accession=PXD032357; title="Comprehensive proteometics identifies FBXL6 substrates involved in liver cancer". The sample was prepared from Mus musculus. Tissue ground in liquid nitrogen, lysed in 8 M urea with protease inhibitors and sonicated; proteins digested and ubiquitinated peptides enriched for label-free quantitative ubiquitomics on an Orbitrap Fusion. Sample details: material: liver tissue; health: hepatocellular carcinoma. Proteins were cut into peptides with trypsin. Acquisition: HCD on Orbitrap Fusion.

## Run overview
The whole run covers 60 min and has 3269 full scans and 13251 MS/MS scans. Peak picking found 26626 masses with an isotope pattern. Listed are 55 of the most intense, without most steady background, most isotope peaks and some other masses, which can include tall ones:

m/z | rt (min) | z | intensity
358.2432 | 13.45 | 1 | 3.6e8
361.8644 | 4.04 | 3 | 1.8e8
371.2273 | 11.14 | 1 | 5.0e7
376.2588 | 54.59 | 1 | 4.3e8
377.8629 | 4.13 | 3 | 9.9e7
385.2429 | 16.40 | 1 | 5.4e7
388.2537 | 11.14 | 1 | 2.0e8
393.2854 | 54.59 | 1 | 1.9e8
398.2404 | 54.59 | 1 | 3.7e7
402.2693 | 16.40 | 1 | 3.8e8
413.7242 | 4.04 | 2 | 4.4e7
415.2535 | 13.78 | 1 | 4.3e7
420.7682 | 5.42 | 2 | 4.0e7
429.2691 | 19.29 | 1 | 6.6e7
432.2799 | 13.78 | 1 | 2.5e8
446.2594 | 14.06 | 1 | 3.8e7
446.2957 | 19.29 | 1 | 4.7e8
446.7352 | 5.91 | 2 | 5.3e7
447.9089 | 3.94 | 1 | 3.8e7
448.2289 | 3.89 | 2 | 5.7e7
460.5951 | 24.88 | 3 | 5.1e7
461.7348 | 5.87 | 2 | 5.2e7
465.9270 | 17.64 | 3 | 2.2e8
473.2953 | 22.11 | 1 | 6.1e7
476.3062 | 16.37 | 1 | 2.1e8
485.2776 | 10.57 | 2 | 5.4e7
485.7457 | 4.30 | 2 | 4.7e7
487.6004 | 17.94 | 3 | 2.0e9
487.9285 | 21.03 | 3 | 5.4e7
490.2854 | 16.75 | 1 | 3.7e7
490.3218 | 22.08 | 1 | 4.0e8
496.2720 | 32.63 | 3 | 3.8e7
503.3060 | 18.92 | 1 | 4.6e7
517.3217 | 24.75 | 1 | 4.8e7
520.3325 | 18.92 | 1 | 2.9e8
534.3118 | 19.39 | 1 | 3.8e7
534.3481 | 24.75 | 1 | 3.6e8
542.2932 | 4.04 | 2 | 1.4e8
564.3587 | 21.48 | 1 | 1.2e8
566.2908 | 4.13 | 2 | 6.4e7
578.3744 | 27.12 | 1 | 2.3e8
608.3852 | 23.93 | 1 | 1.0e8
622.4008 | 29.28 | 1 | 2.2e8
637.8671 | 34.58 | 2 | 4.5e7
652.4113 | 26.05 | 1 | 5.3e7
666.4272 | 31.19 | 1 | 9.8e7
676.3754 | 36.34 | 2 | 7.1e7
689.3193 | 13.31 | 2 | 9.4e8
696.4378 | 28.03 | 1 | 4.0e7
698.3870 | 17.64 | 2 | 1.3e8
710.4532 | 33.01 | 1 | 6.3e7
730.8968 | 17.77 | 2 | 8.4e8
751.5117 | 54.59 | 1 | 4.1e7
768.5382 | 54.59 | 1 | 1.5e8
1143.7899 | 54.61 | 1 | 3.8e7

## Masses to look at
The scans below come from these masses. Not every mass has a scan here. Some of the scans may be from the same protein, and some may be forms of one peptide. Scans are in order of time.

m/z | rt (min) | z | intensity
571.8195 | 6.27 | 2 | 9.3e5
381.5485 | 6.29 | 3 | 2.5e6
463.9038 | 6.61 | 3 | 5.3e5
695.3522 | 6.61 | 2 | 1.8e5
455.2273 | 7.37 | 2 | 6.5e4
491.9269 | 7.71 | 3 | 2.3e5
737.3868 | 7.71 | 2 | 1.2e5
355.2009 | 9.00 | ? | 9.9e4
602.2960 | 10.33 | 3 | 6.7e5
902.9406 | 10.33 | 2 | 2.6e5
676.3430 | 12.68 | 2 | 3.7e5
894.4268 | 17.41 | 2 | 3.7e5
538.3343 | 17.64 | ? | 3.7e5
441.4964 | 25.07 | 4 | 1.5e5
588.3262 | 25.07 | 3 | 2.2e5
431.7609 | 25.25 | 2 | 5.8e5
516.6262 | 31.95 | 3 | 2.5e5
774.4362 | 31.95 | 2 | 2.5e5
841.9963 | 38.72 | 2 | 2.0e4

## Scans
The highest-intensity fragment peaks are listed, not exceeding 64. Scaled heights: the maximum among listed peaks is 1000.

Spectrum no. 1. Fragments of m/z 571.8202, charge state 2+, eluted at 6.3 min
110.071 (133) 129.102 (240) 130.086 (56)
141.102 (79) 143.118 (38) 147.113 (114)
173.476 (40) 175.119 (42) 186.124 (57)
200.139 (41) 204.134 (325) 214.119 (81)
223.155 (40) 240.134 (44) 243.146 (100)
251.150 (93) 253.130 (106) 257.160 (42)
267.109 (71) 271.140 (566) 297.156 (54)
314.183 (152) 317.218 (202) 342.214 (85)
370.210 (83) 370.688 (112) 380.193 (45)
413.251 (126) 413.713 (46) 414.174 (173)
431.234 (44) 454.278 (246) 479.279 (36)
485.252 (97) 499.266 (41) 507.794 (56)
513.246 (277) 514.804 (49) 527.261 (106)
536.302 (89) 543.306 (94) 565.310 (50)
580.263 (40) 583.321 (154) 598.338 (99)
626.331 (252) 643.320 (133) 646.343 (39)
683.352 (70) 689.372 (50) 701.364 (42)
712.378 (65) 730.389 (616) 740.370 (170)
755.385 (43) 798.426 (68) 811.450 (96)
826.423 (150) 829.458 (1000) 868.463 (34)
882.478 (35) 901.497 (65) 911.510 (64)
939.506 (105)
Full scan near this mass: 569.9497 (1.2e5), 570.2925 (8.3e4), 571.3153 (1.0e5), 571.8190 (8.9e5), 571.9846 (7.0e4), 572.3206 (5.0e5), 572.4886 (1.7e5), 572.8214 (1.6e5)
Best candidate: AK(+114.04)VFEHIGK
How sure: 99%
Source protein: Catalase (Cat, P24270)
Ion assignments:
829.458 → y7
730.389 → y6
204.134 → y2
513.246 → internal-VFEH
454.278 → y4
129.102 → y1-H2O
317.218 → y3
414.174 → internal-FEH
583.321 → y5
314.183 → b2
826.423 → b6
110.071 → H immonium
413.251 → b3
147.113 → y1
527.261 → internal-FEHI
939.506 → b7
811.450 → y7-H2O
251.150 → internal-HI
536.302 → y8^2
342.214 → internal-K(+114.04)V
267.109 → internal-EH
798.426 → a6
712.378 → y6-H2O
911.510 → a7
186.124 → y2-H2O
130.086 → y1-NH3
297.156 → b2-NH3
565.310 → y5-H2O
413.713 → b6^2
380.193 → internal-EHI
223.155 → internal-HI-CO

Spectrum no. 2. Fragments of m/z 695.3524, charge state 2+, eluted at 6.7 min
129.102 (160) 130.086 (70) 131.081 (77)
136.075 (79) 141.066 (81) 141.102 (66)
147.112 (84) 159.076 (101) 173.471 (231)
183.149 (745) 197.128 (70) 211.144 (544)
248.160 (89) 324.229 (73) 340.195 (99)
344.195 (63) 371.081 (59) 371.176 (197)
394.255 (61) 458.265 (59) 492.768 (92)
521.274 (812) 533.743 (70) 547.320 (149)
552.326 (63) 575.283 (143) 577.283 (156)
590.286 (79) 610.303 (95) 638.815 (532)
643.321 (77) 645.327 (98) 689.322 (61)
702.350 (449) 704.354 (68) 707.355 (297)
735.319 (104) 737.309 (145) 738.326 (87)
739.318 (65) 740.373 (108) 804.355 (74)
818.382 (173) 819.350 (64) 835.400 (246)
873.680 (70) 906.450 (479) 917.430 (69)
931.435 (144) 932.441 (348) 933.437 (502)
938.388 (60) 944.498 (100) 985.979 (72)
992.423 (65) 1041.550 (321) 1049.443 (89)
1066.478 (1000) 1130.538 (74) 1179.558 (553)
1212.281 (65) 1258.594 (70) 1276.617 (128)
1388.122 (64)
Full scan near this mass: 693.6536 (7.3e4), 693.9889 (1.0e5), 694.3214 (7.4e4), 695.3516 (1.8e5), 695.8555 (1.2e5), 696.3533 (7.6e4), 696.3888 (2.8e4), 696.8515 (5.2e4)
Best candidate: LPIC(+57.02)AQC(+57.02)GK(+114.04)TK
How sure: 99%
Source protein: Zinc finger protein 330 (Znf330, Q922H9)
Ion assignments:
1066.478 → y8
183.149 → a2
1179.558 → y9
211.144 → b2
638.815 → y10^2
906.450 → y7
707.355 → y5
835.400 → y6
371.176 → internal-PIC(+57.02)
818.382 → y6-NH3
129.102 → y1-H2O
547.320 → y4
1276.617 → y10
248.160 → y2
1049.443 → y8-NH3
147.112 → y1
590.286 → y9^2
324.229 → b3
130.086 → y1-NH3
1258.594 → y10-H2O
533.743 → y8^2
344.195 → internal-K(+114.04)T

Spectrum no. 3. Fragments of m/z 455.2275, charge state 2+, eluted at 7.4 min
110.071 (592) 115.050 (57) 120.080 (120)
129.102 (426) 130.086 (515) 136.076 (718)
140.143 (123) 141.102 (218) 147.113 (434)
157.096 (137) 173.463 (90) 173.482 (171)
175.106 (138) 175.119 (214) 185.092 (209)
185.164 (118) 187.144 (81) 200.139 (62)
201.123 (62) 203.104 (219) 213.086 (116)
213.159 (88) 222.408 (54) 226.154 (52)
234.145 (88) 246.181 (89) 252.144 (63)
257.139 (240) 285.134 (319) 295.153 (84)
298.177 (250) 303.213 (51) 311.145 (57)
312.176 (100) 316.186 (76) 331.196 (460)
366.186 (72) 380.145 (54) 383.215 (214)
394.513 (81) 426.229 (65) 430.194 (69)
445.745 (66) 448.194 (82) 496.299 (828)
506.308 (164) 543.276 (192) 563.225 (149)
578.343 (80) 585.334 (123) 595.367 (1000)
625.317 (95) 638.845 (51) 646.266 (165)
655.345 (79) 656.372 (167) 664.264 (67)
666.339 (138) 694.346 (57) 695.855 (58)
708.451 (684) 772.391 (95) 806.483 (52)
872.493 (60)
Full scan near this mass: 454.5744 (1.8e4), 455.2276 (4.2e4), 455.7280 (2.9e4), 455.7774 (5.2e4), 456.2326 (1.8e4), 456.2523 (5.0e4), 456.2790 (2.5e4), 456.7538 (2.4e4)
Best candidate: HFYDTVK
How sure: 99%
Source protein: Succinate dehydrogenase [ubiquinone] flavoprotein subunit, mitochondrial (Sdha, Q8K2B3)
Ion assignments:
136.076 → Y immonium
110.071 → H immonium
130.086 → y1-NH3
147.113 → y1
129.102 → y1-H2O
285.134 → b2
257.139 → a2
646.266 → b5-H2O
563.225 → b4
120.080 → F immonium
772.391 → y6
625.317 → y5
246.181 → y2
448.194 → b3
430.194 → b3-H2O
664.264 → b5
380.145 → internal-YDT

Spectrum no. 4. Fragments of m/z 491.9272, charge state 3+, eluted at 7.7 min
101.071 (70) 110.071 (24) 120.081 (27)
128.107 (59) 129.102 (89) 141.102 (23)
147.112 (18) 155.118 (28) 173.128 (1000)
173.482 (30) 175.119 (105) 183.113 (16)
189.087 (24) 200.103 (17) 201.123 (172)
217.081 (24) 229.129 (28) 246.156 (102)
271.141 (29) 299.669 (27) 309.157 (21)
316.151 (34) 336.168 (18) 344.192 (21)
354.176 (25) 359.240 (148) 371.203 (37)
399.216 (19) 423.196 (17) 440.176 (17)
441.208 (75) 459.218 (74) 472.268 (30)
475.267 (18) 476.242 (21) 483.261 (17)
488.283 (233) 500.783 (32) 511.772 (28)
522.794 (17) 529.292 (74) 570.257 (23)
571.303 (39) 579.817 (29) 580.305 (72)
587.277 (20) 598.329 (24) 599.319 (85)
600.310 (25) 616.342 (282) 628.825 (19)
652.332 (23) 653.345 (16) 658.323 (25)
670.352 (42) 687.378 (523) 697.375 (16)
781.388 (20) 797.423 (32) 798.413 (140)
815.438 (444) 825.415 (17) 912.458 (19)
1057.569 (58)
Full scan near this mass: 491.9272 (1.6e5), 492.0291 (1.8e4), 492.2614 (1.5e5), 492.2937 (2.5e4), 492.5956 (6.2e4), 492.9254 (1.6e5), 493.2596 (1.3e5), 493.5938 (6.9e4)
Best candidate: TVDTK(+114.04)QAQELAR
How sure: 99%
Source protein: GTPase KRas (Kras, P32883)
Ion assignments:
173.128 → a2
687.378 → y6
815.438 → y7
616.342 → y5
488.283 → y4
201.123 → b2
359.240 → y3
798.413 → y7-NH3
175.119 → y1
246.156 → y2
599.319 → y5-NH3
441.208 → internal-DTK(+114.04)-H2O
459.218 → internal-DTK(+114.04)
529.292 → y8^2
101.071 → Q immonium
1057.569 → y8
670.352 → y6-NH3
571.303 → y9-NH3^2
371.203 → internal-K(+114.04)Q
316.151 → b3
797.423 → y7-H2O
579.817 → y9^2
229.129 → y2-NH3
299.669 → y5-H2O^2
598.329 → y5-H2O
217.081 → internal-DT
189.087 → internal-DT-CO
344.192 → y6^2
587.277 → internal-DTK(+114.04)Q
399.216 → y7-H2O^2
200.103 → internal-QA
183.113 → b2-H2O

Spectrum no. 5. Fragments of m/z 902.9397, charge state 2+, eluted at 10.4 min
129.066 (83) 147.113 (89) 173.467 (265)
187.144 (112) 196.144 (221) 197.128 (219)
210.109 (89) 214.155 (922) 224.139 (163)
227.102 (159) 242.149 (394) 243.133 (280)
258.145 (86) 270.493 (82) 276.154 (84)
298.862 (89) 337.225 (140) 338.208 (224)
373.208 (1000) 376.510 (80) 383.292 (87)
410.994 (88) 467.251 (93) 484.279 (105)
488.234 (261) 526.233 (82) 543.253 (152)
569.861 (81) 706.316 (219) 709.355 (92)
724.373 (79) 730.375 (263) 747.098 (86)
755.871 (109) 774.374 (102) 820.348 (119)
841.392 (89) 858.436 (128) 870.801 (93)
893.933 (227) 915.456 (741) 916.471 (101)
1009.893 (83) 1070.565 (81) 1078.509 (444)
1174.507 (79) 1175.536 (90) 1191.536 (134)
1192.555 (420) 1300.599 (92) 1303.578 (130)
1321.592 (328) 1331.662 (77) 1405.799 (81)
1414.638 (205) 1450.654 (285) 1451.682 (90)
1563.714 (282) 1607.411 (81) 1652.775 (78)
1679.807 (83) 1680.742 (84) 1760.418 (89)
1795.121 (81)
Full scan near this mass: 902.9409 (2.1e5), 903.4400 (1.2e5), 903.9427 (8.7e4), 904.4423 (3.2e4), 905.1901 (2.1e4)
Best candidate: QILEENYGQK(+114.04)DPEK
How sure: 99%
Source protein: Farnesyl pyrophosphate synthase (Fdps, Q920E5)
Ion assignments:
373.208 → y3
214.155 → a2
915.456 → y7
1078.509 → y8
1192.555 → y9
242.149 → b2
1321.592 → y10
1450.654 → y11
1563.714 → y12
243.133 → internal-LE
730.375 → y5
488.234 → y4
893.933 → p-H2O^2
338.208 → b3-NH3
1414.638 → b11-H2O
224.139 → b2-H2O
227.102 → internal-PE
543.253 → internal-GQK(+114.04)D
337.225 → b3-H2O
1303.578 → y10-H2O
858.436 → y6
484.279 → b4
467.251 → b4-NH3
709.355 → b6-H2O
1300.599 → b10-NH3
1175.536 → y9-NH3
841.392 → y6-NH3
147.113 → y1
258.145 → y2-H2O
276.154 → y2

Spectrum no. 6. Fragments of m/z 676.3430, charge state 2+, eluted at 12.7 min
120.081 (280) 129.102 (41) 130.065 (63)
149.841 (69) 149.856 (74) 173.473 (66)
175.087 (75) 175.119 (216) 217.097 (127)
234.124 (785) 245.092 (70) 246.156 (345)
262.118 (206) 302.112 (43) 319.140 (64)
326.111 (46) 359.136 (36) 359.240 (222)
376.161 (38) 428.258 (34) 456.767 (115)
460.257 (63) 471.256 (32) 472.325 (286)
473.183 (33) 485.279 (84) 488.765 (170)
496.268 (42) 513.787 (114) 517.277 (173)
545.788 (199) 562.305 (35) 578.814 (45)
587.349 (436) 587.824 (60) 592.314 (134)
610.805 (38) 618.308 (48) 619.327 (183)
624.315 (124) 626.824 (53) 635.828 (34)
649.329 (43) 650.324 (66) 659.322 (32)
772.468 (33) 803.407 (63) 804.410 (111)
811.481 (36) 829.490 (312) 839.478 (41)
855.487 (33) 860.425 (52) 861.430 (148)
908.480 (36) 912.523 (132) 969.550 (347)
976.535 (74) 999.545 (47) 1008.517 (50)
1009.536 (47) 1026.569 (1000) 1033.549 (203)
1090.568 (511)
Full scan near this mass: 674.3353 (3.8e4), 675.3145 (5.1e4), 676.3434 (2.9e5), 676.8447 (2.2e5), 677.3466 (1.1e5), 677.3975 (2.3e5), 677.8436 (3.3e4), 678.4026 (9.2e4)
Best candidate: NFGGM(+15.99)K(+114.04)DLIAR
How sure: 99%
Source protein: Cytochrome P450 2F2 (Cyp2f2, P33267)
Ion assignments:
1026.569 → y9-CH4SO
234.124 → a2
1090.568 → y9
587.349 → y5
969.550 → y8-CH4SO
246.156 → y2
829.490 → y6
472.325 → y4
120.081 → F immonium
359.240 → y3
175.119 → y1
262.118 → b2
1033.549 → y8
545.788 → y9^2
619.327 → y10^2
517.277 → y8^2
488.765 → y7^2
912.523 → y7-CH4SO
456.767 → y7-CH4SO^2
513.787 → y9-CH4SO^2
485.279 → y8-CH4SO^2
245.092 → b2-NH3
319.140 → b3
302.112 → b3-NH3
376.161 → b4
610.805 → y10-NH3^2
811.481 → y6-H2O
359.136 → b4-NH3
471.256 → internal-K(+114.04)DL

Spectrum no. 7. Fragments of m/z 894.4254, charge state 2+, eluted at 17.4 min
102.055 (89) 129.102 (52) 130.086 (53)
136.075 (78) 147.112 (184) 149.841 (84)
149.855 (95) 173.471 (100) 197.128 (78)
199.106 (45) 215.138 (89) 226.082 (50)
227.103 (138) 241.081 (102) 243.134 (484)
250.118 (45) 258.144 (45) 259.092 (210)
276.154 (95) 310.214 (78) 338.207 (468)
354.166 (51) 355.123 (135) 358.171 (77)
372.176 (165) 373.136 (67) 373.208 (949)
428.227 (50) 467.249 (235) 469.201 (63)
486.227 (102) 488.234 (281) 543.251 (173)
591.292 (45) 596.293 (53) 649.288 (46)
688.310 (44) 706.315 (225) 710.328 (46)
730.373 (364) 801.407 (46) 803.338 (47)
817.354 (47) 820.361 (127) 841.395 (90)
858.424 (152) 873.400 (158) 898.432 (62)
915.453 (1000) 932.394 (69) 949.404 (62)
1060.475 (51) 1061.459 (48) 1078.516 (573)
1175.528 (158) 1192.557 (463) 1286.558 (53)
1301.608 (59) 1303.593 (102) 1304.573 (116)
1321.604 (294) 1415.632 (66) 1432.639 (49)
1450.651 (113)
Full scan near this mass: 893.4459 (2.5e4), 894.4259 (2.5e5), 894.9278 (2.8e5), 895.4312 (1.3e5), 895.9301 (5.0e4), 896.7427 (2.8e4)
Against scan 5, this peptide measures about 17.03 Da lighter. Shared peaks include scan 5's y4, y5, y6, y7, y8, y9, y10 and y11. Moved by the same mass: scan 5's b4 to 467.249.
Best candidate: (-17.03)-QILEENYGQK(+114.04)DPEK
How sure: 99%
Source protein: Farnesyl pyrophosphate synthase (Fdps, Q920E5)
Ion assignments:
915.453 → y7
373.208 → y3
1078.516 → y8
243.134 → internal-LE
338.207 → b3
1192.557 → y9
730.373 → y5
1321.604 → y10
488.234 → y4
467.249 → b4
259.092 → internal-EE
147.112 → y1
543.251 → internal-GQK(+114.04)D
372.176 → internal-LEE
1175.528 → y9-NH3
873.400 → b7
858.424 → y6
227.103 → internal-PE
355.123 → internal-EEN-H2O
1304.573 → y10-NH3
1450.651 → y11
486.227 → internal-QK(+114.04)D
241.081 → internal-EE-H2O
1303.593 → y10-H2O
276.154 → y2
841.395 → y6-NH3
102.055 → E immonium
215.138 → internal-LE-CO
197.128 → a2
136.075 → Y immonium
310.214 → a3
358.171 → internal-K(+114.04)D
373.136 → internal-EEN
1415.632 → b11
898.432 → y7-NH3
596.293 → b5
130.086 → y1-NH3
129.102 → y1-H2O
354.166 → internal-LEE-H2O
428.227 → internal-GQK(+114.04)
1432.639 → y11-H2O
710.328 → b6
199.106 → internal-PE-CO
258.144 → y2-H2O
591.292 → internal-YGQK(+114.04)

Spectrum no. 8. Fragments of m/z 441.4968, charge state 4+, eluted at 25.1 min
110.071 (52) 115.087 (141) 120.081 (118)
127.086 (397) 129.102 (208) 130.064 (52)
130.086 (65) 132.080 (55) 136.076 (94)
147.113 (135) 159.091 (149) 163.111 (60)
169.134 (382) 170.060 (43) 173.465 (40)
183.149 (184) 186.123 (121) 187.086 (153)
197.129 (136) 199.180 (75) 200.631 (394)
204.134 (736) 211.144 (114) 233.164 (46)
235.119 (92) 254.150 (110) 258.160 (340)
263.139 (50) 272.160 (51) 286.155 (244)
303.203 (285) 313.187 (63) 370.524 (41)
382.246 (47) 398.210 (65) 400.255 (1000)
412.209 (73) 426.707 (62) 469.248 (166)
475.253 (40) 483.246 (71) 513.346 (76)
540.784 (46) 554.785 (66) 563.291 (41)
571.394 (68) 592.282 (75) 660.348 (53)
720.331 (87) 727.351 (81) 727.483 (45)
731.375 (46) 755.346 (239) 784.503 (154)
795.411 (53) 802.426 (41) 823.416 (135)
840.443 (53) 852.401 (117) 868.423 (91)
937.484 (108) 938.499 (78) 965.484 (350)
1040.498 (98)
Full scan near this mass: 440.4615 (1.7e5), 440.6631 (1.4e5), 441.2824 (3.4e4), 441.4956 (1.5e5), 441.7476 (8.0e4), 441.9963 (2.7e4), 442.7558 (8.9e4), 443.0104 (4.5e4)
Best candidate: VWPHK(+114.04)DYPLIPVGK
How sure: 99%
Source protein: Catalase (Cat, P24270)
Ion assignments:
400.255 → y4
204.134 → y2
200.631 → y4^2
169.134 → internal-PV-CO
258.160 → a2
303.203 → y3
286.155 → b2
755.346 → internal-PHK(+114.04)DY
129.102 → y1-H2O
183.149 → internal-PL-CO
159.091 → W immonium
197.129 → internal-PV
147.113 → y1
186.123 → y2-H2O
852.401 → internal-PHK(+114.04)DYP
211.144 → internal-PL
254.150 → internal-PVG
1040.498 → b7
136.076 → Y immonium
235.119 → internal-PH
592.282 → internal-PHK(+114.04)D
130.086 → y1-NH3
110.071 → H immonium
382.246 → y4-H2O

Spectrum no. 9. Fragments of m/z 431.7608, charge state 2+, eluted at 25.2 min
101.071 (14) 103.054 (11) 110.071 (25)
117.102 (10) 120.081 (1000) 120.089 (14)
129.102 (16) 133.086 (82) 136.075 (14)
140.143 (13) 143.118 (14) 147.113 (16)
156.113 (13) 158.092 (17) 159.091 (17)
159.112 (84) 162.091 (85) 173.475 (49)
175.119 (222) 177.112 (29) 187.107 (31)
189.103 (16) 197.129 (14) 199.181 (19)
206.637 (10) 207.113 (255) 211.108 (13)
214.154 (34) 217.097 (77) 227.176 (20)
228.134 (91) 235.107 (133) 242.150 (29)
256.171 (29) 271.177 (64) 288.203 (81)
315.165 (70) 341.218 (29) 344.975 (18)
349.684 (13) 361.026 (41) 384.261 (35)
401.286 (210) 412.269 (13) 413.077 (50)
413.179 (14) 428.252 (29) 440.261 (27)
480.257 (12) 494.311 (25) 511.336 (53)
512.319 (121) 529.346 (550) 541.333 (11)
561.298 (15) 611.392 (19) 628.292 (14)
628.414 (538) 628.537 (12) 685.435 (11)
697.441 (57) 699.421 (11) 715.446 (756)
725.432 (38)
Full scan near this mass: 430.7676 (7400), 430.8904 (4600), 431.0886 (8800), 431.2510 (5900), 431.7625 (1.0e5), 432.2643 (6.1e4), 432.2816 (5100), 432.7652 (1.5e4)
Best candidate: FSVQILR
How sure: 99%
Source protein: Cytochrome P450 2F2 (Cyp2f2, P33267)
Ion assignments:
120.081 → F immonium
715.446 → y6
529.346 → y4
628.414 → y5
207.113 → a2
175.119 → y1
401.286 → y3
235.107 → b2
512.319 → y4-NH3
228.134 → internal-VQ
159.112 → internal-SV-CO
288.203 → y2
217.097 → b2-H2O
315.165 → internal-SVQ
271.177 → y2-NH3
697.441 → y6-H2O
511.336 → y4-H2O
384.261 → y3-NH3
214.154 → internal-QI-CO
187.107 → internal-SV
341.218 → internal-VQI
428.252 → internal-SVQI
242.150 → internal-QI
227.176 → internal-IL
611.392 → y5-NH3
199.181 → internal-IL-CO
158.092 → y1-NH3
101.071 → Q immonium

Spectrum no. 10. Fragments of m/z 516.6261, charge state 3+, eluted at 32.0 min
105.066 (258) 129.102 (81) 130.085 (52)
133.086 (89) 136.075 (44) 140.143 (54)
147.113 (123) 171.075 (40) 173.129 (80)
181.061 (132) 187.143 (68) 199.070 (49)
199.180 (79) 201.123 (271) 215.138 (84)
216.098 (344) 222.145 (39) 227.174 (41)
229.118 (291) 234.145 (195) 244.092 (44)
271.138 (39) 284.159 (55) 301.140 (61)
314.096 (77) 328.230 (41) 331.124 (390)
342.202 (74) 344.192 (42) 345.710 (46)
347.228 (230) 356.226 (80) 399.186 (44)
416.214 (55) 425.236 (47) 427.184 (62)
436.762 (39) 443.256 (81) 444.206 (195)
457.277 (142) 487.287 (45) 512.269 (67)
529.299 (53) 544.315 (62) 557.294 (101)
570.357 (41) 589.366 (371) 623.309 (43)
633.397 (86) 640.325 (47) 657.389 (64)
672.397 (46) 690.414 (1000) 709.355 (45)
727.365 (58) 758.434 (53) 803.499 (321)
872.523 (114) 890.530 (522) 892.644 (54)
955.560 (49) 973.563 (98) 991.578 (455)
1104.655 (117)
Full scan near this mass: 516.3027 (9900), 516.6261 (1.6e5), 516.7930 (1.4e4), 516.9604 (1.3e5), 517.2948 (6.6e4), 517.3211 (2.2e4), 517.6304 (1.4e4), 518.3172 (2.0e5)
Best candidate: SQDLLTSLTK(+114.04)LSK
How sure: 99%
Source protein: Cytochrome P450 2F2 (Cyp2f2, P33267)
Ion assignments:
690.414 → y5
890.530 → y7
991.578 → y8
331.124 → b3
589.366 → y4
216.098 → b2
803.499 → y6
229.118 → internal-DL
201.123 → internal-SL
347.228 → y3
234.145 → y2
444.206 → b4
457.277 → internal-LTK(+114.04)
147.113 → y1
1104.655 → y9
872.523 → y7-H2O
557.294 → b5
973.563 → y8-H2O
215.138 → internal-LT
129.102 → y1-H2O
173.129 → internal-SL-CO
356.226 → internal-K(+114.04)L
199.180 → internal-LL-CO
314.096 → b3-NH3
342.202 → internal-DLL
187.143 → internal-LT-CO
427.184 → b4-NH3
544.315 → y9-NH3^2
727.365 → b7-H2O
416.214 → a4
529.299 → a5
130.085 → y1-NH3
199.070 → b2-NH3
640.325 → b6-H2O
345.710 → y5^2
672.397 → y5-H2O
487.287 → y8-H2O^2
244.092 → internal-QD
344.192 → internal-TK(+114.04)
227.174 → internal-LL
570.357 → internal-LTK(+114.04)L
436.762 → y7-H2O^2

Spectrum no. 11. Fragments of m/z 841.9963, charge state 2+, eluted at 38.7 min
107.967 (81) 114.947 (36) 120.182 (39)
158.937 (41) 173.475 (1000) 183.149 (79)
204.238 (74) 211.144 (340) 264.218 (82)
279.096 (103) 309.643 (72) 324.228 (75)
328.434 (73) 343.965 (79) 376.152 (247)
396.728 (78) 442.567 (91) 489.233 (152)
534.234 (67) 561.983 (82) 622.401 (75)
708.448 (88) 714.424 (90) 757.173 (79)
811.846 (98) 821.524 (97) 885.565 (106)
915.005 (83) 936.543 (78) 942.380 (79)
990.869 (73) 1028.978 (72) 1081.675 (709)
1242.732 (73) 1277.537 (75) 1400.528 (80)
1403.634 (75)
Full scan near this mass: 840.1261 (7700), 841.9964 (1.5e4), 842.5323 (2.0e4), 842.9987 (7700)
Best candidate: DYPLIPVGK(+114.04)LVLNK
How sure: 60%
Alternative assignments: DYPLIPVGKLVLNK(+114.04) (25%)
Same sequence; the site is what is uncertain.
Source protein: Catalase (Cat, P24270)
Ion assignments, assuming the first:
1081.675 → y9
376.152 → b3
489.233 → b4
885.565 → y7
279.096 → b2
324.228 → internal-PLI

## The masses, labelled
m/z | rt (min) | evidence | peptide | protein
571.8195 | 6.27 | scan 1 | AK(+114.04)VFEHIGK | Cat
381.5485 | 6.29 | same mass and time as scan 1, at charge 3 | AK(+114.04)VFEHIGK | Cat
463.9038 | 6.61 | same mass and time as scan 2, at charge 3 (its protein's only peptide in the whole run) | LPIC(+57.02)AQC(+57.02)GK(+114.04)TK | Znf330 (rests on one peptide)
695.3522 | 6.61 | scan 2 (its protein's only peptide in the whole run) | LPIC(+57.02)AQC(+57.02)GK(+114.04)TK | Znf330 (rests on one peptide)
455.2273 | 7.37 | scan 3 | HFYDTVK | Sdha
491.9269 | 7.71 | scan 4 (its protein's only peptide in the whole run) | TVDTK(+114.04)QAQELAR | Kras (rests on one peptide)
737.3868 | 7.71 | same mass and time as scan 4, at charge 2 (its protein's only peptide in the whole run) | TVDTK(+114.04)QAQELAR | Kras (rests on one peptide)
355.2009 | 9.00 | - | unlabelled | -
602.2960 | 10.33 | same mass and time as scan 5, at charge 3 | QILEENYGQK(+114.04)DPEK | Fdps
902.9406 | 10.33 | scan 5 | QILEENYGQK(+114.04)DPEK | Fdps
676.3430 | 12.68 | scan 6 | NFGGM(+15.99)K(+114.04)DLIAR | Cyp2f2
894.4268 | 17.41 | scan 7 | (-17.03)-QILEENYGQK(+114.04)DPEK | Fdps
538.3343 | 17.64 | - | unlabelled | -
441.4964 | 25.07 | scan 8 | VWPHK(+114.04)DYPLIPVGK | Cat
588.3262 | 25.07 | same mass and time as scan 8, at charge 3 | VWPHK(+114.04)DYPLIPVGK | Cat
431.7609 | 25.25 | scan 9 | FSVQILR | Cyp2f2
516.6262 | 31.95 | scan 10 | SQDLLTSLTK(+114.04)LSK | Cyp2f2
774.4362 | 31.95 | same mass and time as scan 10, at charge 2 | SQDLLTSLTK(+114.04)LSK | Cyp2f2
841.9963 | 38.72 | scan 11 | DYPLIPVGK(+114.04)LVLNK (site uncertain) | Cat

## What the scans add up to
- Scans 1, 8 and 11: 3 peptides of Catalase (Cat, P24270). These scans cover residues 97-105 and 302-320 of its 527 residues.
- Scans 6, 9 and 10: 3 peptides of Cytochrome P450 2F2 (Cyp2f2, P33267). These scans cover residues 48-60, 127-133 and 237-247 of its 491 residues.